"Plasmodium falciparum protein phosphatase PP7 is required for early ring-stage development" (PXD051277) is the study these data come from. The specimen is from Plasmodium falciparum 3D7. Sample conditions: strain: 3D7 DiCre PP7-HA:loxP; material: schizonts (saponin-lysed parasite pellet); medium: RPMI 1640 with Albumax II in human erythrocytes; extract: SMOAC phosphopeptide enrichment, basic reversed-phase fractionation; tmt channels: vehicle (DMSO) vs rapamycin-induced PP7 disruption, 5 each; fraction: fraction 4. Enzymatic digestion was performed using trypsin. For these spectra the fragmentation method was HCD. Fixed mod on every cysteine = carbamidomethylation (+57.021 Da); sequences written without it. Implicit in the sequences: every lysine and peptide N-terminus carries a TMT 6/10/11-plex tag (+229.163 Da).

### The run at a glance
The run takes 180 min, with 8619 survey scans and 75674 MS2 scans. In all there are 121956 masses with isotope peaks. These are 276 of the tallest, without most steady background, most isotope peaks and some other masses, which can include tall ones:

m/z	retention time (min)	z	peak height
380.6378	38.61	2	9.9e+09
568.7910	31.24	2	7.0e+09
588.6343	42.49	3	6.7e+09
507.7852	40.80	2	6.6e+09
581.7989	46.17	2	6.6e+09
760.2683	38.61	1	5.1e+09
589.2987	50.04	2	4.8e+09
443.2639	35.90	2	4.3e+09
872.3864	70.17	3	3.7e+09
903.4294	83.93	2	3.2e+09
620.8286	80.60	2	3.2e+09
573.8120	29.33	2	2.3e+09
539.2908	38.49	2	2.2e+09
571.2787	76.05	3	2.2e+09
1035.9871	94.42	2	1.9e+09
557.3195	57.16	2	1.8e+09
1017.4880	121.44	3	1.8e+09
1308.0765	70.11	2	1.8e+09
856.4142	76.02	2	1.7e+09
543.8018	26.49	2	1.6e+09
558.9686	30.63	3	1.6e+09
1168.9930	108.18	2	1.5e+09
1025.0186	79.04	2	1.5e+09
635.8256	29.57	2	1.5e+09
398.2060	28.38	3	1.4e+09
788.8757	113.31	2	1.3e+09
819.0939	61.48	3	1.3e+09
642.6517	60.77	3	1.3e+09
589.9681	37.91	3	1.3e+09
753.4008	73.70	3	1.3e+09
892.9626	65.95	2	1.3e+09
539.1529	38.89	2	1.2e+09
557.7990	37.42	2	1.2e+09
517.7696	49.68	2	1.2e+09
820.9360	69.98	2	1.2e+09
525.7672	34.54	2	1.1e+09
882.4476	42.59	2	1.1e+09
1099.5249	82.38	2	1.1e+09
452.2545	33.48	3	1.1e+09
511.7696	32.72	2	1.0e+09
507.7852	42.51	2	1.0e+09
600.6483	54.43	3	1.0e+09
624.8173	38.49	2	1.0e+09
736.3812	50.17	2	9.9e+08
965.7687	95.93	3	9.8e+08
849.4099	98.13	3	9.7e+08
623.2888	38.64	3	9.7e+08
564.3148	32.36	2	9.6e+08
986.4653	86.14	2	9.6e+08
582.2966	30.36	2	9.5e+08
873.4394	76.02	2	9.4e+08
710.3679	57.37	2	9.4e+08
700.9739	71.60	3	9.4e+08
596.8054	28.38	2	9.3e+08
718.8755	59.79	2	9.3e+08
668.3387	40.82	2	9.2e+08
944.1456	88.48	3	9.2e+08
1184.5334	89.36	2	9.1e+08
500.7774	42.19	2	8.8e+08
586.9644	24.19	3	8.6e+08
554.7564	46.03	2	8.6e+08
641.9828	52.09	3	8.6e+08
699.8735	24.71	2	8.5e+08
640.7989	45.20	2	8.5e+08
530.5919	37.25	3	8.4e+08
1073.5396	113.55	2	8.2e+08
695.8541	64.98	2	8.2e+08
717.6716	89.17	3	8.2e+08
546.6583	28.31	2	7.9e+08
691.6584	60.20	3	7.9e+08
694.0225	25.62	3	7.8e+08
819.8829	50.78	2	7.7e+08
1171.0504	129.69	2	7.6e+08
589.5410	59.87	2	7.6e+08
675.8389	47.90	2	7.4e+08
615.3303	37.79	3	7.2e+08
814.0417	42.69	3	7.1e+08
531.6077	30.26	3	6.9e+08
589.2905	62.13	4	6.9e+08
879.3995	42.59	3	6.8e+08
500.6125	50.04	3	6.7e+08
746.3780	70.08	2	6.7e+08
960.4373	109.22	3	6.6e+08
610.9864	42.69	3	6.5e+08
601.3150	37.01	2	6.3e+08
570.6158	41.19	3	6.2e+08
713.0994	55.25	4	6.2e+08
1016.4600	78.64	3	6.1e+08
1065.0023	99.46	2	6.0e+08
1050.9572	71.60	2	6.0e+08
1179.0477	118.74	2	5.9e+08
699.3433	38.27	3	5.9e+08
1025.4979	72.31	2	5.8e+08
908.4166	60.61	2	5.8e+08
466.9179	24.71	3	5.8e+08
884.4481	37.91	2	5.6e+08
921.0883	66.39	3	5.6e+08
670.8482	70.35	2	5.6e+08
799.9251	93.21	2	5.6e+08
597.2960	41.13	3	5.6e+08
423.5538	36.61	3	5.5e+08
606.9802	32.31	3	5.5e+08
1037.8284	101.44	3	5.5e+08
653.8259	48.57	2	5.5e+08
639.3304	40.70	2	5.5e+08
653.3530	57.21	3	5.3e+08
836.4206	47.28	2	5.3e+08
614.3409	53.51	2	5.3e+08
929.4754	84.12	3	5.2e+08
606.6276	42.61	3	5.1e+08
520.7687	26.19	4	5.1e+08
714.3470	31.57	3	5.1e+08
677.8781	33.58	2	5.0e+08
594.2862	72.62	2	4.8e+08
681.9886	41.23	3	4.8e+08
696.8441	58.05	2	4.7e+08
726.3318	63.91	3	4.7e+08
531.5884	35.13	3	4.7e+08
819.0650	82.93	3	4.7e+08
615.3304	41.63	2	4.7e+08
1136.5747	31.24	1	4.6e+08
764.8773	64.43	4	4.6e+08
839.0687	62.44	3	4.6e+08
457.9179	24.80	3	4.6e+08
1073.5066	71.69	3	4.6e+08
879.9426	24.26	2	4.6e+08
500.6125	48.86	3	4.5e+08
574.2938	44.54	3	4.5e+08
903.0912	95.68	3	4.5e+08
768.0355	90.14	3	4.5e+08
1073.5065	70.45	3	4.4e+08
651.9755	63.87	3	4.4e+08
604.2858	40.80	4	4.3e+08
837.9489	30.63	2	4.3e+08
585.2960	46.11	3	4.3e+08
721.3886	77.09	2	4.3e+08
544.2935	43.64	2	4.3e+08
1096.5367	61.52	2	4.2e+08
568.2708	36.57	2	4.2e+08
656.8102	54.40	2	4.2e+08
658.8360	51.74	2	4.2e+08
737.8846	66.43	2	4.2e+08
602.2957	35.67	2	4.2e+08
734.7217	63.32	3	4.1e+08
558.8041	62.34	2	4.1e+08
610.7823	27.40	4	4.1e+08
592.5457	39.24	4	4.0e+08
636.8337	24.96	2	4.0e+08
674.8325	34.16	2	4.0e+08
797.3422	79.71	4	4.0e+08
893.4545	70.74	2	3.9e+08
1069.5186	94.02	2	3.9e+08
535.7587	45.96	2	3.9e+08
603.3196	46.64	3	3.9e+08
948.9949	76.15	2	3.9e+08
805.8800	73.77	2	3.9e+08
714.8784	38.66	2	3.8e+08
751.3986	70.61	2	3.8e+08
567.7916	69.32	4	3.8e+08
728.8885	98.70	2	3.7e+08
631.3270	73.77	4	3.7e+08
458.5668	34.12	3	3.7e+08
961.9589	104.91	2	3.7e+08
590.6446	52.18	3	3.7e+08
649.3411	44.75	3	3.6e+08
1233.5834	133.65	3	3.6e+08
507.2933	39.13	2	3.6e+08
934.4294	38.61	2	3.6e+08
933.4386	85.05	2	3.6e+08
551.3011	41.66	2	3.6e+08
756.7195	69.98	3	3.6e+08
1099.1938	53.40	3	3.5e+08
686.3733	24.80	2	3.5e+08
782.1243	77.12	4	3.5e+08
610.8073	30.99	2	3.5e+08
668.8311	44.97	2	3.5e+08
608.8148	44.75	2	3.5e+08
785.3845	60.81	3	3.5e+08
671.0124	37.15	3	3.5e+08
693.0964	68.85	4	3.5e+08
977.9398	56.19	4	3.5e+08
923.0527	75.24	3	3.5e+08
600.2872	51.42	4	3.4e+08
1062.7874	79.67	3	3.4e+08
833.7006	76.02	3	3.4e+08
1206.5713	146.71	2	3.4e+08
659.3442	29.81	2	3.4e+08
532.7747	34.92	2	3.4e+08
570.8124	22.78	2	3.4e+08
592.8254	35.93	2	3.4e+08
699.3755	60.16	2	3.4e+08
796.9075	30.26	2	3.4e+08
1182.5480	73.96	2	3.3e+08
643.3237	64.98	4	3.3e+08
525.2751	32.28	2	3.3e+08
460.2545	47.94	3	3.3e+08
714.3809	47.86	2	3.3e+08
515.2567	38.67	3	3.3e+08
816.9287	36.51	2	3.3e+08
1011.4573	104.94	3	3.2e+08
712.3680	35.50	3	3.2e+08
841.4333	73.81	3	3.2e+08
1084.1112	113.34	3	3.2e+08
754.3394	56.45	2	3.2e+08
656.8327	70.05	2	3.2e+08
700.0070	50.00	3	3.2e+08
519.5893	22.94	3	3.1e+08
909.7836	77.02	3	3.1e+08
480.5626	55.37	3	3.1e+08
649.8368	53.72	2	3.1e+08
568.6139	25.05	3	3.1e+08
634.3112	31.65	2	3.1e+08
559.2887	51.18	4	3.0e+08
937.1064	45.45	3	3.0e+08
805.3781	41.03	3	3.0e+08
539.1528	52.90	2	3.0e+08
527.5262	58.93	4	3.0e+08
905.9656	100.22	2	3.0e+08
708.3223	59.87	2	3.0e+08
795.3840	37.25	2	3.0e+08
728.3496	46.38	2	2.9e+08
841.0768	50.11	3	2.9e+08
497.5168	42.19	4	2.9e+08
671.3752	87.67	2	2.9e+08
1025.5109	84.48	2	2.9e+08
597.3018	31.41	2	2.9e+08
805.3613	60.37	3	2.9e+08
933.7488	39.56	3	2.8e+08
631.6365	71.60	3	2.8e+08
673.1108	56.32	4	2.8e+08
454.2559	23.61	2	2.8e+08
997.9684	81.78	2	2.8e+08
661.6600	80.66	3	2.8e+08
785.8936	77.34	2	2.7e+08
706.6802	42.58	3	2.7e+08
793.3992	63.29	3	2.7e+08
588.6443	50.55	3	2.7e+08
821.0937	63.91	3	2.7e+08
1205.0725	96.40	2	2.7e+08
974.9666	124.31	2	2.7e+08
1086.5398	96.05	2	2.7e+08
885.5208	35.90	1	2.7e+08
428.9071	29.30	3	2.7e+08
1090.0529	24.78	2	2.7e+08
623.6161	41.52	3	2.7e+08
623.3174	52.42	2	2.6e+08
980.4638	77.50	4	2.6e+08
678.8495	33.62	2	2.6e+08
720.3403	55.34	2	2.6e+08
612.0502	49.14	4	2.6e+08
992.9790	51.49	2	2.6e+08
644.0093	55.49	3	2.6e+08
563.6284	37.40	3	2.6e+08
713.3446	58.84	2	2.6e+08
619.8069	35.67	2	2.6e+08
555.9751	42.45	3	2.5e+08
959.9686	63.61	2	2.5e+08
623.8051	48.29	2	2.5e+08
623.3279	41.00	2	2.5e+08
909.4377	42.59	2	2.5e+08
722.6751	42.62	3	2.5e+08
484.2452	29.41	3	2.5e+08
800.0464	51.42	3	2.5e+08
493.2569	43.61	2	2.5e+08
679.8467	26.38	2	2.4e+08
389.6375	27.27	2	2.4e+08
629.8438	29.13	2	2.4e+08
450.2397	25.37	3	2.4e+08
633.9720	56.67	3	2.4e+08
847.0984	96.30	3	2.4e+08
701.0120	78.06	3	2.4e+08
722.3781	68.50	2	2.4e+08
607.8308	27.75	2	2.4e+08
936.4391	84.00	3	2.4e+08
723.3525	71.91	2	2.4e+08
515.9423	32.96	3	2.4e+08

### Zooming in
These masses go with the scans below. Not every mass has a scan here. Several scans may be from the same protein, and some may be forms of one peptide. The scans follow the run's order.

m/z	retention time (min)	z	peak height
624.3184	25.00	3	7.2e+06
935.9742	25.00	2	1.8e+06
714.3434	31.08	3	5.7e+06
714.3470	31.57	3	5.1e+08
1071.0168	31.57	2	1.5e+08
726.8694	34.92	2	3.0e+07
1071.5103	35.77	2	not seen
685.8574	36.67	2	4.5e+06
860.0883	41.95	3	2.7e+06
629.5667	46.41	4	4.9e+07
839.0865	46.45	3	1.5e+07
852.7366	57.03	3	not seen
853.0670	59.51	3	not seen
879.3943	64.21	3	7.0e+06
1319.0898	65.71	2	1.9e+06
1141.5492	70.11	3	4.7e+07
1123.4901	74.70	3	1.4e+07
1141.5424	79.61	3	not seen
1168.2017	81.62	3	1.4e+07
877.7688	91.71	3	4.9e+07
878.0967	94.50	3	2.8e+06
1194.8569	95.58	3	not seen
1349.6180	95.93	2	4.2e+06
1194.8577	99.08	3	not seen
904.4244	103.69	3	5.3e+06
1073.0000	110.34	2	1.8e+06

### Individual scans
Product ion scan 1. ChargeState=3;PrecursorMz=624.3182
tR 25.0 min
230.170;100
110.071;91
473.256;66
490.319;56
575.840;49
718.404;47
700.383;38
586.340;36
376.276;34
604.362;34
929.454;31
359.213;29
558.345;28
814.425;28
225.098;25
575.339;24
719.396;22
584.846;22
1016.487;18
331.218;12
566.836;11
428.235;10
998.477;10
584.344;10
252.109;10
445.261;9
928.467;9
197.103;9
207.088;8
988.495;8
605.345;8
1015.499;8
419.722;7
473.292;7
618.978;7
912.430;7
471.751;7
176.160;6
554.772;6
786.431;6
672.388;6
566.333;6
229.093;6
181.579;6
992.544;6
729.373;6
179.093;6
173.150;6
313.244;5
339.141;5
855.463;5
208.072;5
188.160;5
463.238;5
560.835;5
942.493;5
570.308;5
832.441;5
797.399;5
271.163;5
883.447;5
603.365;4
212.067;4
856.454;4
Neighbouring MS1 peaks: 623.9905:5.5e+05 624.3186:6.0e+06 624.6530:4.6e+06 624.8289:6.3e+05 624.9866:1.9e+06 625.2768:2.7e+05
Candidates: {"ENINNN(+0.98)SHNNNK": "confident, 98%"}
Protein: Polyadenylate-binding protein-interacting protein 1, putative (PF3D7_1107300, Q8IIS9)
Matched peaks:
y_1	376.276
y_2	490.319
y_3	604.362
y_4	718.404
y_5	855.463
y_5(2+)	428.235
y_6	942.493
y_6(2+)	471.751
b_1	359.213
b_2	473.256
b_3	586.340
b_4	700.383
b_5	814.425
b_6	929.454
b_7	1016.487
y_2-17	473.292
y_5-17(2+)	419.722
y_6-17(2+)	463.238
b_5-17	797.399
b_6-17	912.430
b_7-18	998.477
a_1	331.218
a_2	445.261
a_3	558.345
a_4	672.388
a_5	786.431
a_7	988.495
int(SH-28)	197.103
int(SH-18)	207.088
int(SH)	225.098
int(NN)	229.093
int(HN)	252.109
int(SHN)	339.141
H immonium	110.071
tag ion	230.170

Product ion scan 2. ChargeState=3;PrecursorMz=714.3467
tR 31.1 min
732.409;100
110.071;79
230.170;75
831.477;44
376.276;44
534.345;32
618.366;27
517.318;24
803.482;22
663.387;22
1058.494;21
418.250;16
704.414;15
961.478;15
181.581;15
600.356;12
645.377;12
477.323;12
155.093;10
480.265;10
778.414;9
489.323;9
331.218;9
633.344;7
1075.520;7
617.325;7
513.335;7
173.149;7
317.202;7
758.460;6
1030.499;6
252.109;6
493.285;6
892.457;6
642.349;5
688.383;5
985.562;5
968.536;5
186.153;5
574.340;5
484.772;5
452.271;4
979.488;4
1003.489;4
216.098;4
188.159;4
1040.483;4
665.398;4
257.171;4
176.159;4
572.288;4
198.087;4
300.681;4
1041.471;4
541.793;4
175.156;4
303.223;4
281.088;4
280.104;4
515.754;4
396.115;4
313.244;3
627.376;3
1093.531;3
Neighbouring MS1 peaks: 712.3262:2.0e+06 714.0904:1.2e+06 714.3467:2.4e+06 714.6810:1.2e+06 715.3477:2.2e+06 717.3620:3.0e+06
Candidates: {"TSVTNVHNS(+79.97)NDEGTK": "confident, 99%"}
Protein: Polyadenylate-binding protein-interacting protein 1, putative (PF3D7_1107300, Q8IIS9)
Matched peaks:
y_1	376.276
y_2	477.323
y_3	534.345
y_4	663.387
y_5	778.414
y_6	892.457
b_1	331.218
b_2	418.250
b_3	517.318
b_4	618.366
b_5	732.409
b_6	831.477
b_7	968.536
b_7(2+)	484.772
b_8(2+)	541.793
y_4-18	645.377
y_7-98	961.478
y_8-98	1075.520
b_4-18	600.356
a_1	303.223
a_3	489.323
a_5	704.414
a_6	803.482
int(TN-18)	198.087
int(TN)	216.098
int(HN)	252.109
H immonium	110.071
tag ion	230.170

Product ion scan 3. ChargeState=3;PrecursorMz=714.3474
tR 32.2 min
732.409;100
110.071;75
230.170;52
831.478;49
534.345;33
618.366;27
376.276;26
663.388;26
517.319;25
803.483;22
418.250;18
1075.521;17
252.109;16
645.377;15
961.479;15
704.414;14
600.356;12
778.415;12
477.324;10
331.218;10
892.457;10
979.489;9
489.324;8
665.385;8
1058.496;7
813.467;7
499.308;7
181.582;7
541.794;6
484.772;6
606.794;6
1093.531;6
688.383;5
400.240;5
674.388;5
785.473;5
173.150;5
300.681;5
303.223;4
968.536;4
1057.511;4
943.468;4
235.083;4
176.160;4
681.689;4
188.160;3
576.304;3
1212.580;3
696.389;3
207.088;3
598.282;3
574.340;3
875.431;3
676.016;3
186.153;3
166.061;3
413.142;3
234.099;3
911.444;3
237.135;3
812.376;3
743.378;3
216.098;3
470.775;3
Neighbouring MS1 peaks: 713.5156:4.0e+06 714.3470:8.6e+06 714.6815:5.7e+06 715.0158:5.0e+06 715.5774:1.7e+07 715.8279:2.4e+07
The same precursor as scan 2. Recurring here: that scan's b_7(2+), b_8(2+), y_1, y_2, y_3, y_4, y_5 and y_6.
Candidates: {"TSVTNVHNS(+79.97)NDEGTK": "confident, 99%"}
Protein: Polyadenylate-binding protein-interacting protein 1, putative (PF3D7_1107300, Q8IIS9)
Matched peaks:
y_1	376.276
y_2	477.324
y_3	534.345
y_4	663.388
y_5	778.415
y_6	892.457
b_1	331.218
b_2	418.250
b_3	517.319
b_4	618.366
b_5	732.409
b_6	831.478
b_7	968.536
b_7(2+)	484.772
b_8(2+)	541.794
y_4-18	645.377
y_6-17	875.431
y_7-98	961.479
y_8-98	1075.521
y_9-98	1212.580
y_9-98(2+)	606.794
b_2-18	400.240
b_3-18	499.308
b_4-18	600.356
b_6-18	813.467
b_9-98(2+)	576.304
a_1	303.223
a_3	489.324
a_5	704.414
a_6	803.483
precursor-98(3+)	681.689
int(TN)	216.098
int(VH)	237.135
int(HN)	252.109
H immonium	110.071
tag ion	230.170

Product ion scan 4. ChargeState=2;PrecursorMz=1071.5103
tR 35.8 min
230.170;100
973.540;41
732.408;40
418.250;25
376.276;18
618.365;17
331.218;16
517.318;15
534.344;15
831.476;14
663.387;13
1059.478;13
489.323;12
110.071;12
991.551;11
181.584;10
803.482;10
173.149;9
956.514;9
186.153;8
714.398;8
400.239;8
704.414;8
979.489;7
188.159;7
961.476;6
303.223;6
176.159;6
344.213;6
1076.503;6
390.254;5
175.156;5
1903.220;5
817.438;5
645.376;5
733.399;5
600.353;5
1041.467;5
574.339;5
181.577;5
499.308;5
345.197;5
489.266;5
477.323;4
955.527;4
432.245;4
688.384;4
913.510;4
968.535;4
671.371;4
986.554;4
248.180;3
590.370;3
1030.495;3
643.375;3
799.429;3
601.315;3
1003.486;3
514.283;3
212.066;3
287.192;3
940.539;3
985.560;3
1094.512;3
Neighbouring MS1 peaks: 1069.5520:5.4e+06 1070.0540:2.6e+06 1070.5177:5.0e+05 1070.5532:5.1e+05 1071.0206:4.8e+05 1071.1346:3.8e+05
Compared with scan 3, this peptide measures about 0.99 Da heavier. Recurring here: scan 3's b_4, b_5, b_6, b_7, y_1, y_2, y_3 and y_4.
Candidates: {"TSVTNVHN(+0.98)S(+79.97)NDEGTK": "fairly confident, 85%"}
Protein: Polyadenylate-binding protein-interacting protein 1, putative (PF3D7_1107300, Q8IIS9)
Matched peaks:
y_1	376.276
y_2	477.323
y_3	534.344
y_4	663.387
b_1	331.218
b_2	418.250
b_3	517.318
b_4	618.365
b_5	732.408
b_6	831.476
b_7	968.535
y_4-18	645.376
y_7-98	961.476
y_8-98	1076.503
b_2-18	400.239
b_3-18	499.308
b_4-18	600.353
b_5-18	714.398
a_1	303.223
a_2	390.254
a_3	489.323
a_4	590.370
a_5	704.414
a_6	803.482
a_7	940.539
H immonium	110.071
tag ion	230.170

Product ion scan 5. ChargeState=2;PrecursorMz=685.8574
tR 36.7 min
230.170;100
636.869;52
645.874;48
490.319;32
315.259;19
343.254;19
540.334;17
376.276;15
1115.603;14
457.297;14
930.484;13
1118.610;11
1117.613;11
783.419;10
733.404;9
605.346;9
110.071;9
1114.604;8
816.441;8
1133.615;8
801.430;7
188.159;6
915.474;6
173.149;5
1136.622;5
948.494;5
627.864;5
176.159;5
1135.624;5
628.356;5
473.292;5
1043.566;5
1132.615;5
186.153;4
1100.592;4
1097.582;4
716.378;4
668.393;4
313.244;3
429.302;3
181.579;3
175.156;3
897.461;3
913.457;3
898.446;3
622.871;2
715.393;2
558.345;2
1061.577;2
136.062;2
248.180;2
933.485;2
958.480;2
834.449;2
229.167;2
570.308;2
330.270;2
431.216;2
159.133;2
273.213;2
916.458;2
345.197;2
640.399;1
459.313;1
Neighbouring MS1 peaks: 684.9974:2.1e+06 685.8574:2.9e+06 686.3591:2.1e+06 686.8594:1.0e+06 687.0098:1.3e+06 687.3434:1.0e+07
Candidates: {"INT(+79.97)QDNK": "confident, 99%"}
Protein: Polyadenylate-binding protein-interacting protein 1, putative (PF3D7_1107300, Q8IIS9)
Matched peaks:
y_1	376.276
y_2	490.319
y_3	605.346
y_4	733.404
b_1	343.254
b_2	457.297
y_2-17	473.292
y_4-18	715.393
y_4-17	716.378
y_5-98	816.441
y_6-98	930.484
b_3-98	540.334
b_4-98	668.393
b_5-98	783.419
b_6-98	897.461
a_1	315.259
a_2	429.302
precursor-98(2+)	636.869
tag ion	230.170

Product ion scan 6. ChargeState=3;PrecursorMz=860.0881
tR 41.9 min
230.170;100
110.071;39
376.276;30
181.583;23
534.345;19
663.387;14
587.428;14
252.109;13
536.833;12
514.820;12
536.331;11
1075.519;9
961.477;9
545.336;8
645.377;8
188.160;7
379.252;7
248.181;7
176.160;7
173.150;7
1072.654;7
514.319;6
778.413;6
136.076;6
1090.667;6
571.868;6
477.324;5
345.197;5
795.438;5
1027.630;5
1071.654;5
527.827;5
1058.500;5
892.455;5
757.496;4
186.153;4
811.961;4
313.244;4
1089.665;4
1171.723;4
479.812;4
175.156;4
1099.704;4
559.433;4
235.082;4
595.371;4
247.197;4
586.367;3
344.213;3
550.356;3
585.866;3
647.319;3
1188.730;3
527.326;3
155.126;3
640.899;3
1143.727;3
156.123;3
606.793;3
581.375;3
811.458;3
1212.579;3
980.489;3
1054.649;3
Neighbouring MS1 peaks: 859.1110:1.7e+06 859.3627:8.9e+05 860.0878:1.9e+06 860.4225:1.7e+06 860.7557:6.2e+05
Relative to scan 3, the neutral mass is about 437.22 Da heavier. Recurring here: scan 3's y_1, y_2, y_3, y_4, y_5 and y_6.
Candidates: {"KTS(+79.97)VTNVHNS(+79.97)NDEGTK": "leaning, 75%", "KT(+79.97)SVTNVHNS(+79.97)NDEGTK": "doubtful, 20%"}
Protein: Polyadenylate-binding protein-interacting protein 1, putative (PF3D7_1107300, Q8IIS9)
Matched peaks, taking the likeliest candidate:
y_1	376.276
y_2	477.324
y_3	534.345
y_4	663.387
y_5	778.413
y_6	892.455
b_1	587.428
y_4-18	645.377
y_7-98	961.477
y_8-98	1075.519
y_9-98	1212.579
y_9-98(2+)	606.793
b_3-98	757.496
b_3-98(2+)	379.252
b_6-98	1071.654
b_6-98(2+)	536.331
b_7-98(2+)	585.866
a_1	559.433
H immonium	110.071
tag ion	230.170
b_6-98(2+) 13C	536.833
b_7-98(2+) 13C	586.367
b_6-98 13C	1072.654

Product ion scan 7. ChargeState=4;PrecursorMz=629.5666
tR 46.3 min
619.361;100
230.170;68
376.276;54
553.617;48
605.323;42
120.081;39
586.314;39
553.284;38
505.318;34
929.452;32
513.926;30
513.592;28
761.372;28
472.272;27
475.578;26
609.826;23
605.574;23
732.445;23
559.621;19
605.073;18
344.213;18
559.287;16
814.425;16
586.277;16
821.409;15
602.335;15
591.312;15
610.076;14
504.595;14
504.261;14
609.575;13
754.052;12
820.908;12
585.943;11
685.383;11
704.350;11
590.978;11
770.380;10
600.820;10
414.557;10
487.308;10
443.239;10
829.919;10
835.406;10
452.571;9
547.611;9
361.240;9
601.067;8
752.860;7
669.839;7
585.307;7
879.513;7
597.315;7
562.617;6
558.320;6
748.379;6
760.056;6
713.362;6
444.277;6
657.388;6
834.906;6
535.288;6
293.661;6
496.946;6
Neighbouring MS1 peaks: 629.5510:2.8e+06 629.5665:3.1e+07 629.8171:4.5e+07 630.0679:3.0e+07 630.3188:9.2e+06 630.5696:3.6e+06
Candidates: {"NQNVEDRRNS(+79.97)NFINEK": "confident, 99%"}
Protein: Polyadenylate-binding protein-interacting protein 1, putative (PF3D7_1107300, Q8IIS9)
Matched peaks:
y_1	376.276
y_2	505.318
y_3	619.361
y_4	732.445
y_5	879.513
b_1	344.213
b_2	472.272
b_3	586.314
b_4	685.383
b_5	814.425
b_6	929.452
b_8(3+)	414.557
b_9(3+)	452.571
y_2-18	487.308
y_3-17	602.335
b_9-17(2+)	669.839
a_2	444.277
a_3	558.320
a_4	657.388
precursor-98(4+)	605.073
F immonium	120.081
tag ion	230.170
precursor-98(4+) 13C	605.323
precursor-98(4+) 13C2	605.574

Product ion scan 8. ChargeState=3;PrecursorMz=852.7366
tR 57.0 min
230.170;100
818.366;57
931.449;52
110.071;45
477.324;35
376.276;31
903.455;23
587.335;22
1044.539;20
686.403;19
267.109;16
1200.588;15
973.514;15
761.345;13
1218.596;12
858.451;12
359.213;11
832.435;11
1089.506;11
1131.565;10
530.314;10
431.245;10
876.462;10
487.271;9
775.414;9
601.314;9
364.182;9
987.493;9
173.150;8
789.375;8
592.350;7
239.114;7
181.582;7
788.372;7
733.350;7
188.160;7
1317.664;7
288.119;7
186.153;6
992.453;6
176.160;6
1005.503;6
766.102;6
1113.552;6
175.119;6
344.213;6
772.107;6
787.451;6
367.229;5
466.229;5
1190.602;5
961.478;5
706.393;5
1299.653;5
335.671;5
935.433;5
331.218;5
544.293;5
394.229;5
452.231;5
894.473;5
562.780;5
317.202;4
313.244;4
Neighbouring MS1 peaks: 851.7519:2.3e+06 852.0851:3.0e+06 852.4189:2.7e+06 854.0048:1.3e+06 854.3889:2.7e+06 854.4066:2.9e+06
Candidates: {"NSVGVTANAVGST(+79.97)PGSSNTFSHR": "leaning, 65%", "NSVGVTANAVGS(+79.97)TPGSSNTFSHR": "doubtful, 25%"}
Protein: Polyadenylate-binding protein-interacting protein 1, putative (PF3D7_1107300, Q8IIS9)
Matched peaks, taking the likeliest candidate:
y_1	175.119
y_8	935.433
y_9	992.453
y_10	1089.506
b_1	344.213
b_2	431.245
b_3	530.314
b_4	587.335
b_5	686.403
b_6	787.451
H immonium	110.071
tag ion	230.170

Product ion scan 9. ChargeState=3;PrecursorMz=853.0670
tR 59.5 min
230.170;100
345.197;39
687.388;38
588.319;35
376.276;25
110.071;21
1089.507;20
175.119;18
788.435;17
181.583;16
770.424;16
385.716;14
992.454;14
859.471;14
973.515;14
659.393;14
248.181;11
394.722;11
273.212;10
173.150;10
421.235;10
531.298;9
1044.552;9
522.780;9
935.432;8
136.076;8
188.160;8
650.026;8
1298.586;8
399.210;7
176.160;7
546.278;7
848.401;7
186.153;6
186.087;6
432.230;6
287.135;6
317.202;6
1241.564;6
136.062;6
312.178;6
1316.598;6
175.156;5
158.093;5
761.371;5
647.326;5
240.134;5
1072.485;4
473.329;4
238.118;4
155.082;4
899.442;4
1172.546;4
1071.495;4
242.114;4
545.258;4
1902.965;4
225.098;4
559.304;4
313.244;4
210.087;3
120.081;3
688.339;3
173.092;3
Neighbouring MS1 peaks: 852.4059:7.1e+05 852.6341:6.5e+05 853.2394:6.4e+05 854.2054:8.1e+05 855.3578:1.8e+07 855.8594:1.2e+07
Candidates: {"N(+0.98)SVGVT(+79.97)ANAVGSTPGSSNTFSHR": "fairly confident, 90%"}
Protein: Polyadenylate-binding protein-interacting protein 1, putative (PF3D7_1107300, Q8IIS9)
Matched peaks:
y_1	175.119
y_2	312.178
y_3	399.210
y_4	546.278
y_5	647.326
y_6	761.371
y_7	848.401
y_8	935.432
y_9	992.454
y_10	1089.507
y_10(2+)	545.258
b_1	345.197
b_2	432.230
b_3	531.298
b_4	588.319
b_5	687.388
y_1-17	158.093
y_10-18	1071.495
y_10-17	1072.485
y_11-18	1172.546
y_13-18	1316.598
b_6-98	770.424
a_1	317.202
a_5	659.393
int(PG)	155.082
int(AN)	186.087
int(SH)	225.098
int(PGS)	242.114
H immonium	110.071
F immonium	120.081
tag ion	230.170

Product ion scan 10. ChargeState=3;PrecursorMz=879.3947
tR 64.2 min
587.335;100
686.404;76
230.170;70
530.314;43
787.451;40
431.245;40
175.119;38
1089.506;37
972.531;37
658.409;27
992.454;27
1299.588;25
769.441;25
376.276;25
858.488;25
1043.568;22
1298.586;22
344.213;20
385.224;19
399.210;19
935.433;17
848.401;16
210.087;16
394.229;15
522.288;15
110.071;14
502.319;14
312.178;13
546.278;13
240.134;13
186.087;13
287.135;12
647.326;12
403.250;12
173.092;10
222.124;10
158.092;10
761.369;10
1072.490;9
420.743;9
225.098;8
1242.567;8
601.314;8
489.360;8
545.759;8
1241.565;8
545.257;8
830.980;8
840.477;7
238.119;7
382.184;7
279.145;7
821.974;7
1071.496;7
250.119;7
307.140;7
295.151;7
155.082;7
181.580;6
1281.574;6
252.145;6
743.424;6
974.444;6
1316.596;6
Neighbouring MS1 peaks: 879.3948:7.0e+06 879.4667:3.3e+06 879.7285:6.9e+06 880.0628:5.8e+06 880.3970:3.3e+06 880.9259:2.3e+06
Relative to scan 9, the neutral mass is about 78.98 Da heavier. Recurring here: that scan's y_4, y_5, y_6, y_7, y_8, y_9, y_10 and y_10(2+).
Candidates: {"NSVGVTANAVGS(+79.97)T(+79.97)PGSSNTFSHR": "confident, 99%"}
Protein: Polyadenylate-binding protein-interacting protein 1, putative (PF3D7_1107300, Q8IIS9)
Matched peaks:
y_1	175.119
y_2	312.178
y_3	399.210
y_4	546.278
y_5	647.326
y_6	761.369
y_7	848.401
y_8	935.433
y_9	992.454
y_10	1089.506
y_10(2+)	545.257
b_1	344.213
b_2	431.245
b_3	530.314
b_4	587.335
b_5	686.404
b_6	787.451
b_7	858.488
b_8	972.531
b_9	1043.568
y_1-17	158.092
y_2-17	295.151
y_3-17	382.184
y_9-18	974.444
y_10-18	1071.496
y_10-17	1072.490
b_6-18	769.441
b_7-18	840.477
a_2	403.250
a_3	502.319
a_5	658.409
int(PG)	155.082
int(TA)	173.092
int(AN)	186.087
int(SH)	225.098
int(TAN)	287.135
H immonium	110.071
tag ion	230.170
y_10(2+) 13C	545.759

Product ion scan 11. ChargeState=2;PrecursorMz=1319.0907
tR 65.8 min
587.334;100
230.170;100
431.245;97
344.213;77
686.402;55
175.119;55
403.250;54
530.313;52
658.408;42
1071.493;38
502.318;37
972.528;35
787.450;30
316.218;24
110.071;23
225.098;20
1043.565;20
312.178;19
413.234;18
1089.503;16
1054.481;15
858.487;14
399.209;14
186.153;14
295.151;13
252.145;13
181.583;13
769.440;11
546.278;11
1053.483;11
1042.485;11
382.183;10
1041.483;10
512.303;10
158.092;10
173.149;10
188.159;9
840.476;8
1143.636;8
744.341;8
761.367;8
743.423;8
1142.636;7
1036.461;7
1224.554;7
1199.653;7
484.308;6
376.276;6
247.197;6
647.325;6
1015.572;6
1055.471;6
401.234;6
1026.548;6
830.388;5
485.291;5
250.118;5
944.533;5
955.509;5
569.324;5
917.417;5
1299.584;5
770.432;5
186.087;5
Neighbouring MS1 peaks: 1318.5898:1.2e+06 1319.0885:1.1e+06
Candidates: {"NSVGVTANAVGST(+79.97)PGSS(+79.97)NTFSHR selected as M+1": "tentative, 55%", "NSVGVTANAVGS(+79.97)TPGSS(+79.97)NTFSHR selected as M+1": "doubtful, 15%", "NSVGVTANAVGST(+79.97)PGS(+79.97)SNTFSHR selected as M+1": "doubtful, 10%", "NSVGVTANAVGS(+79.97)T(+79.97)PGSSNTFSHR selected as M+1": "doubtful, 10%"}
Protein: Polyadenylate-binding protein-interacting protein 1, putative (PF3D7_1107300, Q8IIS9)
Matched peaks, taking the likeliest candidate:
y_1	175.119
y_2	312.178
y_3	399.209
y_4	546.278
y_5	647.325
y_6	761.367
b_1	344.213
b_2	431.245
b_3	530.313
b_4	587.334
b_5	686.402
b_6	787.450
b_7	858.487
b_8	972.528
b_9	1043.565
b_10	1142.636
b_11	1199.653
y_1-17	158.092
y_2-17	295.151
y_3-17	382.183
y_6-17	744.341
y_7-98	830.388
y_8-98	917.417
y_10-98	1071.493
y_21-98(2+)	1054.481
b_2-18	413.234
b_3-18	512.303
b_4-18	569.324
b_6-18	769.440
b_7-18	840.476
b_8-17	955.509
b_9-17	1026.548
a_1	316.218
a_2	403.250
a_3	502.318
a_5	658.408
a_8	944.533
a_9	1015.572
int(AN)	186.087
int(SH)	225.098
H immonium	110.071
tag ion	230.170
b_10 13C	1143.636

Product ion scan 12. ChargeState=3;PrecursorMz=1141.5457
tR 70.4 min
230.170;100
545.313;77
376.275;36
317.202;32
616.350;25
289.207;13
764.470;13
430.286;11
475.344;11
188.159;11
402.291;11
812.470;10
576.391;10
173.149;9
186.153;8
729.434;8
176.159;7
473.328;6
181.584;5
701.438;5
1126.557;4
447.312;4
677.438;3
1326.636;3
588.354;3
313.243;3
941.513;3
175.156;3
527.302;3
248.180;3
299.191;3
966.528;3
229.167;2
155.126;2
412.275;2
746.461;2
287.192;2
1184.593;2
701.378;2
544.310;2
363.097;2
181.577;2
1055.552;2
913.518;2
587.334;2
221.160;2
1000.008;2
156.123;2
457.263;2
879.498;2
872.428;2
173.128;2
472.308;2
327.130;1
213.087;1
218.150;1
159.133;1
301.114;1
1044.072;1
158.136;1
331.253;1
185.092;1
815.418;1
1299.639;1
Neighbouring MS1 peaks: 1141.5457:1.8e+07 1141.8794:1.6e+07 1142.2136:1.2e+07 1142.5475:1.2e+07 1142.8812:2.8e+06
Candidates: {"SIDALT(+79.97)ENENNKNDAECSDSTTVK": "confident, 99%"}
Protein: Polyadenylate-binding protein-interacting protein 1, putative (PF3D7_1107300, Q8IIS9)
Matched peaks:
y_1	376.275
y_2	475.344
y_3	576.391
y_4	677.438
y_5	764.470
y_6	879.498
y_7	966.528
y_8	1126.557
y_10	1326.636
b_1	317.202
b_2	430.286
b_3	545.313
b_4	616.350
b_5	729.434
y_5-18	746.461
b_2-18	412.275
b_3-18	527.302
b_6-98	812.470
b_7-98	941.513
b_8-98	1055.552
b_9-98	1184.593
b_14-98(2+)	1000.008
a_1	289.207
a_2	402.291
a_4	588.354
a_5	701.438
int(NDA)	301.114
int(CSD)	363.097
int(NK)	472.308
int(KND)	587.334
int(NKND)	701.378
tag ion	230.170

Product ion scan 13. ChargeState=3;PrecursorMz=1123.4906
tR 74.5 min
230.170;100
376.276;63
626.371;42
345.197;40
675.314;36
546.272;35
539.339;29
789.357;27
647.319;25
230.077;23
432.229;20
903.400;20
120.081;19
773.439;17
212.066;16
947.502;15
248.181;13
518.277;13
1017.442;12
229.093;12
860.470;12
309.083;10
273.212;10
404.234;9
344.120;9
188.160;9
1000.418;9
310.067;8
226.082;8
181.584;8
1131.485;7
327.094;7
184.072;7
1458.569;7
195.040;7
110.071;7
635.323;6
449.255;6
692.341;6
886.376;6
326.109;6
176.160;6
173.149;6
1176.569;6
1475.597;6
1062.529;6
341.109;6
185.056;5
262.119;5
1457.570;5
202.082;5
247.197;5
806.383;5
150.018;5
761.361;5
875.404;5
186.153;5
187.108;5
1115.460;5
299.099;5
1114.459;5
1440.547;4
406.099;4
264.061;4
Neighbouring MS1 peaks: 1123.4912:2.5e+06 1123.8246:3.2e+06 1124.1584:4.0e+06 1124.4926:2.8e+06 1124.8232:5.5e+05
Candidates: {"DSNENNNNNNDVENDNFNDSSFSYK": "confident, 99%"}
Protein: Polyadenylate-binding protein-interacting protein 1, putative (PF3D7_1107300, Q8IIS9)
Matched peaks:
y_1	376.276
y_2	539.339
y_3	626.371
y_4	773.439
y_5	860.470
y_6	947.502
y_7	1062.529
y_8	1176.569
b_1	345.197
b_2	432.229
b_3	546.272
b_4	675.314
b_5	789.357
b_6	903.400
b_7	1017.442
b_8	1131.485
b_6-17	886.376
b_7-17	1000.418
b_8-17	1114.459
b_11-17	1457.570
a_2	404.234
a_3	518.277
a_4	647.319
a_5	761.361
a_6	875.404
int(SN-18)	184.072
int(SN)	202.082
int(NN)	229.093
int(ND)	230.077
int(NF)	262.119
int(NND)	344.120
F immonium	120.081
tag ion	230.170
b_8-17 13C	1115.460
b_11-17 13C	1458.569

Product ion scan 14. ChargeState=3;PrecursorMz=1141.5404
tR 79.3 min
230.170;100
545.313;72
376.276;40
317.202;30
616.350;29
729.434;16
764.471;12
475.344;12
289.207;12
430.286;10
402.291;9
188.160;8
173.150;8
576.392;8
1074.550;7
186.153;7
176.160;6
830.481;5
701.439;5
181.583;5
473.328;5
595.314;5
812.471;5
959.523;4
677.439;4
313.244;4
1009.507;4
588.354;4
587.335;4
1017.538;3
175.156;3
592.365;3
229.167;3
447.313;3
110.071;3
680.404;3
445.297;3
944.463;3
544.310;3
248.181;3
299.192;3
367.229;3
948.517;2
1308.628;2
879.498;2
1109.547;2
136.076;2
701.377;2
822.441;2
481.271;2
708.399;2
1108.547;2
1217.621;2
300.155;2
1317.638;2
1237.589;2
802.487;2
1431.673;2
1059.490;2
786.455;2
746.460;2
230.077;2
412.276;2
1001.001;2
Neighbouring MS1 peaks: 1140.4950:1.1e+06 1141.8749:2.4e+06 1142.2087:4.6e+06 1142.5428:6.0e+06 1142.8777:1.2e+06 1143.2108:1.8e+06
Same precursor as scan 12, but 9 min later. A modification may sit on another residue here, which would move the fragments between the two sites. Shared peaks include that scan's b_4, b_5, y_1, y_2, y_3, y_4, y_5 and y_6.
Candidates: {"SIDALTENENNKNDAECS(+79.97)DSTTVK": "confident, 99%"}
Protein: Polyadenylate-binding protein-interacting protein 1, putative (PF3D7_1107300, Q8IIS9)
Matched peaks:
y_1	376.276
y_2	475.344
y_3	576.392
y_4	677.439
y_5	764.471
y_6	879.498
b_1	317.202
b_2	430.286
b_3	545.313
b_4	616.350
b_5	729.434
b_6	830.481
b_7	959.523
y_5-18	746.460
y_7-98	948.517
y_8-98	1108.547
y_9-98	1237.589
y_10-98	1308.628
b_2-18	412.276
b_6-18	812.471
a_1	289.207
a_2	402.291
a_4	588.354
a_5	701.439
a_6	802.487
int(ND)	230.077
int(IDA)	300.155
int(KND)	587.335
int(NKND)	701.377
tag ion	230.170
y_8-98 13C	1109.547

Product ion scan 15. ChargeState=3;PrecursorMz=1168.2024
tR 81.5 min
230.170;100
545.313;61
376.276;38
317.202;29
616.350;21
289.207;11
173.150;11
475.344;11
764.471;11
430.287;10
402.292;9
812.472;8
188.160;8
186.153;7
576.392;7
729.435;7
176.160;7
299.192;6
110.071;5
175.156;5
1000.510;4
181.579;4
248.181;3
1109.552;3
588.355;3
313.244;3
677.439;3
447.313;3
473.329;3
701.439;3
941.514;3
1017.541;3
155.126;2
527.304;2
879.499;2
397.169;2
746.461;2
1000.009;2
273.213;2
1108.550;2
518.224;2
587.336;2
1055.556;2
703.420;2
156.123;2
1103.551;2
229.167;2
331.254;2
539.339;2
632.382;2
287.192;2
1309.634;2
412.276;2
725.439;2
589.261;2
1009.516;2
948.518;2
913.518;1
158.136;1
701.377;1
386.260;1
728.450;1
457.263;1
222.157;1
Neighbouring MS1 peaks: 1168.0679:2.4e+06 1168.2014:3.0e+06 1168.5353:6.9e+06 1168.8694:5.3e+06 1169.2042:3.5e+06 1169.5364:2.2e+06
Relative to scan 12, the neutral mass is about 79.97 Da heavier. The peaks in common include scan 12's b_4, b_5, y_1, y_2, y_3, y_4, y_5 and y_6.
Candidates: {"SIDALT(+79.97)ENENNKNDAECS(+79.97)DSTTVK": "confident, 99%"}
Protein: Polyadenylate-binding protein-interacting protein 1, putative (PF3D7_1107300, Q8IIS9)
Matched peaks:
y_1	376.276
y_2	475.344
y_3	576.392
y_4	677.439
y_5	764.471
y_6	879.499
b_1	317.202
b_2	430.287
b_3	545.313
b_4	616.350
b_5	729.435
y_5-18	746.461
y_7-98	948.518
y_8-98	1108.550
b_2-18	412.276
b_3-18	527.304
b_6-98	812.472
b_7-98	941.514
b_8-98	1055.556
b_14-98(2+)	1000.009
a_1	289.207
a_2	402.292
a_4	588.355
a_5	701.439
int(KND)	587.336
int(NKND)	701.377
tag ion	230.170
b_14-98(2+) 13C	1000.510

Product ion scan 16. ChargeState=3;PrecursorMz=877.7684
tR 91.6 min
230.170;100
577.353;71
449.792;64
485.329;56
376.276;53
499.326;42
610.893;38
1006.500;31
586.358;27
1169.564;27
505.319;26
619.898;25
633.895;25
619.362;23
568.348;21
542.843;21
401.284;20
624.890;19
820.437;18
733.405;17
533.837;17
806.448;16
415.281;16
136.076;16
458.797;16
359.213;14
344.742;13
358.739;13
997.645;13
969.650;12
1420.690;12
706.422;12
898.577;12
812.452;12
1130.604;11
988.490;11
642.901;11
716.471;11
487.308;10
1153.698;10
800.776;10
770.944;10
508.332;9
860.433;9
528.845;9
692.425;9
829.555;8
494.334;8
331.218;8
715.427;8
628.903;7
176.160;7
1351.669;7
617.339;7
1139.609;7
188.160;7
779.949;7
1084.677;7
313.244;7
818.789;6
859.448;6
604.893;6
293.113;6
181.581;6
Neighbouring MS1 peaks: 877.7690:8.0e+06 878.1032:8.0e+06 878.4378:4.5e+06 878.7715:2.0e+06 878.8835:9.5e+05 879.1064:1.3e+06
Candidates: {"EKLSVS(+79.97)S(+79.97)IYEGSNNEK": "doubtful, 30%", "EKLSVS(+79.97)SIY(+79.97)EGSNNEK": "doubtful, 25%", "EKLS(+79.97)VSS(+79.97)IYEGSNNEK": "doubtful, 20%", "EKLS(+79.97)VSSIY(+79.97)EGSNNEK": "doubtful, 20%"}
Protein: Polyadenylate-binding protein-interacting protein 1, putative (PF3D7_1107300, Q8IIS9)
Matched peaks, taking the likeliest candidate:
y_1	376.276
y_2	505.319
y_3	619.362
y_4	733.405
y_5	820.437
y_7	1006.500
y_8	1169.564
b_1	359.213
b_2	716.471
b_2(2+)	358.739
b_3	829.555
b_3(2+)	415.281
b_4(2+)	458.797
b_5(2+)	508.332
y_2-18	487.308
y_6-18	859.448
y_6-17	860.433
y_7-18	988.490
y_10-98	1351.669
b_4-18	898.577
b_4-18(2+)	449.792
b_5-18	997.645
b_5-18(2+)	499.326
b_6-98	1084.677
b_6-98(2+)	542.843
a_1	331.218
int(YE)	293.113
Y immonium	136.076
tag ion	230.170

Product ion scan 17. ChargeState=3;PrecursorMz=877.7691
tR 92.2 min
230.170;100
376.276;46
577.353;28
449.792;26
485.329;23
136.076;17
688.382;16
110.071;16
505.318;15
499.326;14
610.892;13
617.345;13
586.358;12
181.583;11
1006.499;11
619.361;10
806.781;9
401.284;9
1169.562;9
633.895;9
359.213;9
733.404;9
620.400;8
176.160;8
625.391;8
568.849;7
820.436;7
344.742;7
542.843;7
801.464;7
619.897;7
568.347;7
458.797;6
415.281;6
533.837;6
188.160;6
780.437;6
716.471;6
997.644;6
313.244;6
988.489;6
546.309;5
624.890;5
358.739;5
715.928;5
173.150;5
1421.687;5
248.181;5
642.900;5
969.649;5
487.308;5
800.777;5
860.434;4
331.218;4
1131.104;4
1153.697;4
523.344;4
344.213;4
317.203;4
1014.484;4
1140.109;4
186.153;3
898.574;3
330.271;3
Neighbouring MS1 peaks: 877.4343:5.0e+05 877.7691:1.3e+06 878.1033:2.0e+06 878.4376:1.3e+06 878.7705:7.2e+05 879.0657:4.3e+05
Candidates: {"EKLS(+79.97)VSSIY(+79.97)EGSNNEK": "leaning, 75%", "EKLS(+79.97)VSS(+79.97)IYEGSNNEK": "doubtful, 15%"}
Protein: Polyadenylate-binding protein-interacting protein 1, putative (PF3D7_1107300, Q8IIS9)
Matched peaks, taking the likeliest candidate:
y_1	376.276
y_2	505.318
y_3	619.361
y_4	733.404
y_5	820.436
y_7	1006.499
b_1	359.213
b_2	716.471
b_2(2+)	358.739
b_3(2+)	415.281
y_2-18	487.308
y_6-17	860.434
y_7-18	988.489
b_4-98	898.574
b_4-98(2+)	449.792
b_5-98	997.644
b_5-98(2+)	499.326
b_6-98(2+)	542.843
b_7-98(2+)	586.358
b_8-98(2+)	642.900
a_1	331.218
Y immonium	136.076
tag ion	230.170

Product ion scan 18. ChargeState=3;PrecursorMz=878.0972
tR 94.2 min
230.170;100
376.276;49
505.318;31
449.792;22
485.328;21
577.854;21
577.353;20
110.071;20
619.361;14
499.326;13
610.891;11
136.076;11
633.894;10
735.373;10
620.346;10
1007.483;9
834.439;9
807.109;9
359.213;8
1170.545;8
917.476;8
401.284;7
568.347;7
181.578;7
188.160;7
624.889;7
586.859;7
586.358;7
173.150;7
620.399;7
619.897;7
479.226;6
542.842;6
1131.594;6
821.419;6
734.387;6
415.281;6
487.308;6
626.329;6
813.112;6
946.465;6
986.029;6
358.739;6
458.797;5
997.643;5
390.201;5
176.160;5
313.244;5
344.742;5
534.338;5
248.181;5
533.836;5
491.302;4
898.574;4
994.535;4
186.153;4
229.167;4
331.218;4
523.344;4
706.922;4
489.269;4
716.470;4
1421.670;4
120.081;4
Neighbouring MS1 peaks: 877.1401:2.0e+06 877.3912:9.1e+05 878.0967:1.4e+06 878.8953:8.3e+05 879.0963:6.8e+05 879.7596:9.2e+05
Candidates: {"EKLSVS(+79.97)SIYEGS(+79.97)N(+0.98)NEK": "tentative, 50%", "EKLSVS(+79.97)SIYEGS(+79.97)NN(+0.98)EK": "doubtful, 20%", "EKLS(+79.97)VSSIYEGS(+79.97)NNEK selected as M+1": "doubtful, 10%"}
Protein: Polyadenylate-binding protein-interacting protein 1, putative (PF3D7_1107300, Q8IIS9), if the peptide is right
Matched peaks, taking the likeliest candidate:
y_1	376.276
y_2	505.318
y_3	619.361
y_4	734.387
b_1	359.213
b_2	716.470
b_2(2+)	358.739
b_3(2+)	415.281
b_4(2+)	458.797
y_2-18	487.308
b_4-18	898.574
b_4-18(2+)	449.792
b_5-18	997.643
b_5-18(2+)	499.326
b_6-98(2+)	542.842
b_7-98(2+)	586.358
a_1	331.218
Y immonium	136.076
tag ion	230.170
b_7-98(2+) 13C	586.859

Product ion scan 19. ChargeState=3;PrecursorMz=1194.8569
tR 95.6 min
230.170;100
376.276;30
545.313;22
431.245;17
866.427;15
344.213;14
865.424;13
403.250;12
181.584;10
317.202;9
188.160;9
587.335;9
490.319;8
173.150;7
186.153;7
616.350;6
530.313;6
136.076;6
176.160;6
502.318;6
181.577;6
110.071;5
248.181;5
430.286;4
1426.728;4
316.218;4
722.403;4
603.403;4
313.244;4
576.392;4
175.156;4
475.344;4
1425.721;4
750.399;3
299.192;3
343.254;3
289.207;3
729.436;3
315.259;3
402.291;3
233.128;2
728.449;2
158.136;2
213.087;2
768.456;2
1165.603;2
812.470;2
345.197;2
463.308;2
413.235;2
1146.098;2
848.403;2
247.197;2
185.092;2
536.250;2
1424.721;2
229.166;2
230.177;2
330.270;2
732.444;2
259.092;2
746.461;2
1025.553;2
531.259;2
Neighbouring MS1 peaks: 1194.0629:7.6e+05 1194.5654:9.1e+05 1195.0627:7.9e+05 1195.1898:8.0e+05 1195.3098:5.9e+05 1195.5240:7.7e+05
Relative to scan 15, this peptide measures about 79.96 Da heavier. Shared peaks include scan 15's b_1, b_2, b_3, b_4, b_5, y_1, y_2 and y_3.
Candidates: {"SIDALT(+79.97)ENENNKNDAECS(+79.97)DS(+79.97)TTVK": "tentative, 50%", "SIDALT(+79.97)ENENNKNDAECS(+79.97)DST(+79.97)TVK": "doubtful, 30%"}
Protein: Polyadenylate-binding protein-interacting protein 1, putative (PF3D7_1107300, Q8IIS9), if the peptide is right
Matched peaks, taking the likeliest candidate:
y_1	376.276
y_2	475.344
y_3	576.392
b_1	317.202
b_2	430.286
b_3	545.313
b_4	616.350
b_5	729.436
y_5-98	746.461
y_6-98(2+)	431.245
b_6-98	812.470
a_1	289.207
a_2	402.291
int(KND)	587.335
tag ion	230.170

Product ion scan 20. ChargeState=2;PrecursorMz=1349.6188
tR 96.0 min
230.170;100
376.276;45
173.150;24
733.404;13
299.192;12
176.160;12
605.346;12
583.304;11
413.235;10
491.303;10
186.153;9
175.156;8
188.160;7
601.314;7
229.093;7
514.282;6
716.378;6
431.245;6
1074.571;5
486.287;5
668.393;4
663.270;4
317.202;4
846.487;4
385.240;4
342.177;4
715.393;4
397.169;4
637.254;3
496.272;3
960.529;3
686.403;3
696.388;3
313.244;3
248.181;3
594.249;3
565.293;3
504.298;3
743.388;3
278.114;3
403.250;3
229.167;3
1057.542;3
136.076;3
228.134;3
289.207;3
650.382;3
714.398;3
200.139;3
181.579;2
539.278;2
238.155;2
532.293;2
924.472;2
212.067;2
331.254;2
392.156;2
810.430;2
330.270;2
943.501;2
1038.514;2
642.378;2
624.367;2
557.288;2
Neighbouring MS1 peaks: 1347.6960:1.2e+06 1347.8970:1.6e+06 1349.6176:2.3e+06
Candidates: {"S(+79.97)NTSINNNY(+79.97)NINNIQNDK": "tentative, 55%", "SNTS(+79.97)INNNY(+79.97)NINNIQNDK": "doubtful, 35%", "SNT(+79.97)SINNNY(+79.97)NINNIQNDK": "doubtful, 5%"}
Protein: Polyadenylate-binding protein-interacting protein 1, putative (PF3D7_1107300, Q8IIS9)
Matched peaks, taking the likeliest candidate:
y_1	376.276
y_2	491.303
y_3	605.346
y_4	733.404
y_5	846.487
y_6	960.529
y_7	1074.571
b_1	397.169
y_4-18	715.393
y_4-17	716.378
y_6-17	943.501
y_7-17	1057.542
b_2-98	413.235
b_3-98	514.282
b_3-18	594.249
b_4-98	601.314
b_5-98	714.398
int(INN)	342.177
Y immonium	136.076
tag ion	230.170

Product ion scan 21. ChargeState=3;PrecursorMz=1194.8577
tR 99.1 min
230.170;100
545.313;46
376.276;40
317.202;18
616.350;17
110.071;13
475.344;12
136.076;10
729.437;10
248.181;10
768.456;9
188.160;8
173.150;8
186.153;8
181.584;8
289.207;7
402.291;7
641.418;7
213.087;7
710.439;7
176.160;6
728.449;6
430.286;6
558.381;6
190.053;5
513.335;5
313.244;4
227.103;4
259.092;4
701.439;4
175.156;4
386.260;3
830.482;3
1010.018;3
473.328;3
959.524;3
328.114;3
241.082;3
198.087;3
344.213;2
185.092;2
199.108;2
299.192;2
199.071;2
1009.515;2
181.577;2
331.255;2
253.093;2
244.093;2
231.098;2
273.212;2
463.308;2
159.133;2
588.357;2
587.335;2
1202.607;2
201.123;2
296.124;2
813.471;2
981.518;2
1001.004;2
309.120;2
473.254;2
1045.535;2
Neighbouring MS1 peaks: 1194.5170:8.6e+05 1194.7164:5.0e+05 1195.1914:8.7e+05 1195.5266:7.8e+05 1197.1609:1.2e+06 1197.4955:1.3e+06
Candidates: {"SIDALTENENNKNDAECS(+79.97)DS(+79.97)TT(+79.97)VK": "doubtful, 30%", "SIDALTENENNKNDAECS(+79.97)DST(+79.97)T(+79.97)VK": "doubtful, 25%", "SIDALTENENNKNDAECSDS(+79.97)T(+79.97)T(+79.97)VK": "doubtful, 25%", "SIDALTENENNKNDAECS(+79.97)DS(+79.97)T(+79.97)TVK": "doubtful, 10%"}
Protein: Polyadenylate-binding protein-interacting protein 1, putative (PF3D7_1107300, Q8IIS9)
Matched peaks, taking the likeliest candidate:
y_1	376.276
y_2	475.344
b_1	317.202
b_2	430.286
b_3	545.313
b_4	616.350
b_5	729.437
b_6	830.482
b_7	959.524
b_9	1202.607
y_3-98	558.381
a_1	289.207
a_2	402.291
a_4	588.357
a_5	701.439
int(KND)	587.335
tag ion	230.170

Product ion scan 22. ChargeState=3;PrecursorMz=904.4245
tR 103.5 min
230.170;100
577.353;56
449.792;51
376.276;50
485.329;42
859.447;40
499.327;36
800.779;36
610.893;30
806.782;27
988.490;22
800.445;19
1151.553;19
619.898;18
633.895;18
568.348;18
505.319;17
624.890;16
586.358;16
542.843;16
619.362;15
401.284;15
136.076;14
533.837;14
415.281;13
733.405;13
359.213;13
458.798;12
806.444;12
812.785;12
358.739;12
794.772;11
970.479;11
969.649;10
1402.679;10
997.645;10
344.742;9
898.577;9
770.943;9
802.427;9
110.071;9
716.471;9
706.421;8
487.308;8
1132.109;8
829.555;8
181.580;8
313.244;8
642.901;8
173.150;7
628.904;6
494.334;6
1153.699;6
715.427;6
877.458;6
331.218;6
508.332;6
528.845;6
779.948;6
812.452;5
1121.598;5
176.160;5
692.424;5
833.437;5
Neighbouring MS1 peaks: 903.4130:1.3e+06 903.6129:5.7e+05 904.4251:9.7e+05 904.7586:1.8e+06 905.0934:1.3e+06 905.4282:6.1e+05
Candidates: {"EKLSVS(+79.97)SIY(+79.97)EGS(+79.97)NNEK": "tentative, 45%", "EKLS(+79.97)VSSIY(+79.97)EGS(+79.97)NNEK": "doubtful, 30%", "EKLSVS(+79.97)S(+79.97)IYEGS(+79.97)NNEK": "doubtful, 10%", "EKLS(+79.97)VSS(+79.97)IYEGS(+79.97)NNEK": "doubtful, 10%"}
Protein: Polyadenylate-binding protein-interacting protein 1, putative (PF3D7_1107300, Q8IIS9)
Matched peaks, taking the likeliest candidate:
y_1	376.276
y_2	505.319
y_3	619.362
y_4	733.405
b_1	359.213
b_2	716.471
b_2(2+)	358.739
b_3	829.555
b_3(2+)	415.281
b_4(2+)	458.798
b_5(2+)	508.332
y_2-18	487.308
y_5-98	802.427
y_6-98	859.447
y_7-98	988.490
b_4-18	898.577
b_4-18(2+)	449.792
b_5-18	997.645
b_5-18(2+)	499.327
b_6-98(2+)	542.843
b_7-98(2+)	586.358
b_8-98(2+)	642.901
a_1	331.218
Y immonium	136.076
tag ion	230.170

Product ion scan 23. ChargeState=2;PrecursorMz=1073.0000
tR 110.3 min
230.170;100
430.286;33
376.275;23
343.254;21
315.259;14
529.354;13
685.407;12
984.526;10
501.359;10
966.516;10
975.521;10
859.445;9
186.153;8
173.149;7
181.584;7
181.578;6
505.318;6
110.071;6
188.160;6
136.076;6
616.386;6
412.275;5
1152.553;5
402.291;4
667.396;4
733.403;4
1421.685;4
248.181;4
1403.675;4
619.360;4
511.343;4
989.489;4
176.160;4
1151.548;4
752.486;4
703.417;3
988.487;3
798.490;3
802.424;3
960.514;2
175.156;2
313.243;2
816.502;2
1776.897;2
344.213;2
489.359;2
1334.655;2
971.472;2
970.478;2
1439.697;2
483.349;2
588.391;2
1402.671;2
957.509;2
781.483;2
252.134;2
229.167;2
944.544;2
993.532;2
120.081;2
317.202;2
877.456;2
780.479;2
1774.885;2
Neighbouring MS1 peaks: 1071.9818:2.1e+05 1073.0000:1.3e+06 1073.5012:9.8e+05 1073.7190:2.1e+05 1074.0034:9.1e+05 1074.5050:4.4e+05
Candidates: {"LSVSSIY(+79.97)EGS(+79.97)NNEK": "leaning, 80%", "LSVSS(+79.97)IYEGS(+79.97)NNEK": "doubtful, 20%"}
Protein: Polyadenylate-binding protein-interacting protein 1, putative (PF3D7_1107300, Q8IIS9)
Matched peaks, taking the likeliest candidate:
y_1	376.275
y_2	505.318
y_3	619.360
y_4	733.403
b_1	343.254
b_2	430.286
b_3	529.354
b_4	616.386
b_5	703.417
b_6	816.502
y_5-98	802.424
y_6-98	859.445
y_7-98	988.487
b_2-18	412.275
b_3-18	511.343
b_5-18	685.407
b_6-18	798.490
a_1	315.259
a_2	402.291
a_3	501.359
a_4	588.391
Y immonium	136.076
tag ion	230.170

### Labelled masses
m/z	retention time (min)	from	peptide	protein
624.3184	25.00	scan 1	ENINNN(+0.98)SHNNNK	Polyadenylate-binding protein-interacting protein 1, putative (Q8IIS9)
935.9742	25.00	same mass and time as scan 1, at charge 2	ENINNN(+0.98)SHNNNK	Polyadenylate-binding protein-interacting protein 1, putative (Q8IIS9)
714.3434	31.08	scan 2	TSVTNVHNS(+79.97)NDEGTK	Polyadenylate-binding protein-interacting protein 1, putative (Q8IIS9)
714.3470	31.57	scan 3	TSVTNVHNS(+79.97)NDEGTK	Polyadenylate-binding protein-interacting protein 1, putative (Q8IIS9)
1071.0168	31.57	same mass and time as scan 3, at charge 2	TSVTNVHNS(+79.97)NDEGTK	Polyadenylate-binding protein-interacting protein 1, putative (Q8IIS9)
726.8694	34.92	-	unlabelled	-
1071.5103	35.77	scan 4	TSVTNVHN(+0.98)S(+79.97)NDEGTK	Polyadenylate-binding protein-interacting protein 1, putative (Q8IIS9)
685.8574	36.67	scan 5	INT(+79.97)QDNK	Polyadenylate-binding protein-interacting protein 1, putative (Q8IIS9)
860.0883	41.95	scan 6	KTS(+79.97)VTNVHNS(+79.97)NDEGTK (site uncertain)	Polyadenylate-binding protein-interacting protein 1, putative (Q8IIS9)
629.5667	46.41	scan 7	NQNVEDRRNS(+79.97)NFINEK	Polyadenylate-binding protein-interacting protein 1, putative (Q8IIS9)
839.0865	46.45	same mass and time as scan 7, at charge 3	NQNVEDRRNS(+79.97)NFINEK	Polyadenylate-binding protein-interacting protein 1, putative (Q8IIS9)
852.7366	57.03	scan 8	NSVGVTANAVGST(+79.97)PGSSNTFSHR (site uncertain)	Polyadenylate-binding protein-interacting protein 1, putative (Q8IIS9)
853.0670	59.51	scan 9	N(+0.98)SVGVT(+79.97)ANAVGSTPGSSNTFSHR	Polyadenylate-binding protein-interacting protein 1, putative (Q8IIS9)
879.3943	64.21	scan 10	NSVGVTANAVGS(+79.97)T(+79.97)PGSSNTFSHR	Polyadenylate-binding protein-interacting protein 1, putative (Q8IIS9)
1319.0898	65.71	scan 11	NSVGVTANAVGST(+79.97)PGSS(+79.97)NTFSHR selected as M+1 (site uncertain)	Polyadenylate-binding protein-interacting protein 1, putative (Q8IIS9)
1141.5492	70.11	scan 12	SIDALT(+79.97)ENENNKNDAECSDSTTVK	Polyadenylate-binding protein-interacting protein 1, putative (Q8IIS9)
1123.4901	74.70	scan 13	DSNENNNNNNDVENDNFNDSSFSYK	Polyadenylate-binding protein-interacting protein 1, putative (Q8IIS9)
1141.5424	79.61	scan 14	SIDALTENENNKNDAECS(+79.97)DSTTVK	Polyadenylate-binding protein-interacting protein 1, putative (Q8IIS9)
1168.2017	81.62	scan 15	SIDALT(+79.97)ENENNKNDAECS(+79.97)DSTTVK	Polyadenylate-binding protein-interacting protein 1, putative (Q8IIS9)
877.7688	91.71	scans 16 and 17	EKLS(+79.97)VSSIY(+79.97)EGSNNEK (site uncertain)	Polyadenylate-binding protein-interacting protein 1, putative (Q8IIS9)
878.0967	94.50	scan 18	EKLSVS(+79.97)SIYEGS(+79.97)N(+0.98)NEK (only a guess)	Polyadenylate-binding protein-interacting protein 1, putative (Q8IIS9), if the peptide is right
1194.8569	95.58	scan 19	SIDALT(+79.97)ENENNKNDAECS(+79.97)DS(+79.97)TTVK (uncertain)	Polyadenylate-binding protein-interacting protein 1, putative (Q8IIS9), if the peptide is right
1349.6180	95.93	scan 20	S(+79.97)NTSINNNY(+79.97)NINNIQNDK (site uncertain)	Polyadenylate-binding protein-interacting protein 1, putative (Q8IIS9)
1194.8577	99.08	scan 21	SIDALTENENNKNDAECS(+79.97)DS(+79.97)TT(+79.97)VK (site uncertain)	Polyadenylate-binding protein-interacting protein 1, putative (Q8IIS9)
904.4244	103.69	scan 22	EKLSVS(+79.97)SIY(+79.97)EGS(+79.97)NNEK (site uncertain)	Polyadenylate-binding protein-interacting protein 1, putative (Q8IIS9)
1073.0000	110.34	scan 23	LSVSSIY(+79.97)EGS(+79.97)NNEK (site uncertain)	Polyadenylate-binding protein-interacting protein 1, putative (Q8IIS9)

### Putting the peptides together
- Scans 1, 2, 3, 4, 5, 6, 7, 8, 9, 10, 11, 12, 13, 14, 15, 16, 17, 20, 21, 22 and 23: 11 peptides of Polyadenylate-binding protein-interacting protein 1, putative (PF3D7_1107300, Q8IIS9). These scans cover residues 1161-1185, 1196-1213, 1347-1358, 1424-1462, 1599-1621, 1650-1665 and 1698-1721 of its 3334 residues. Scans 18 and 19 may belong here too.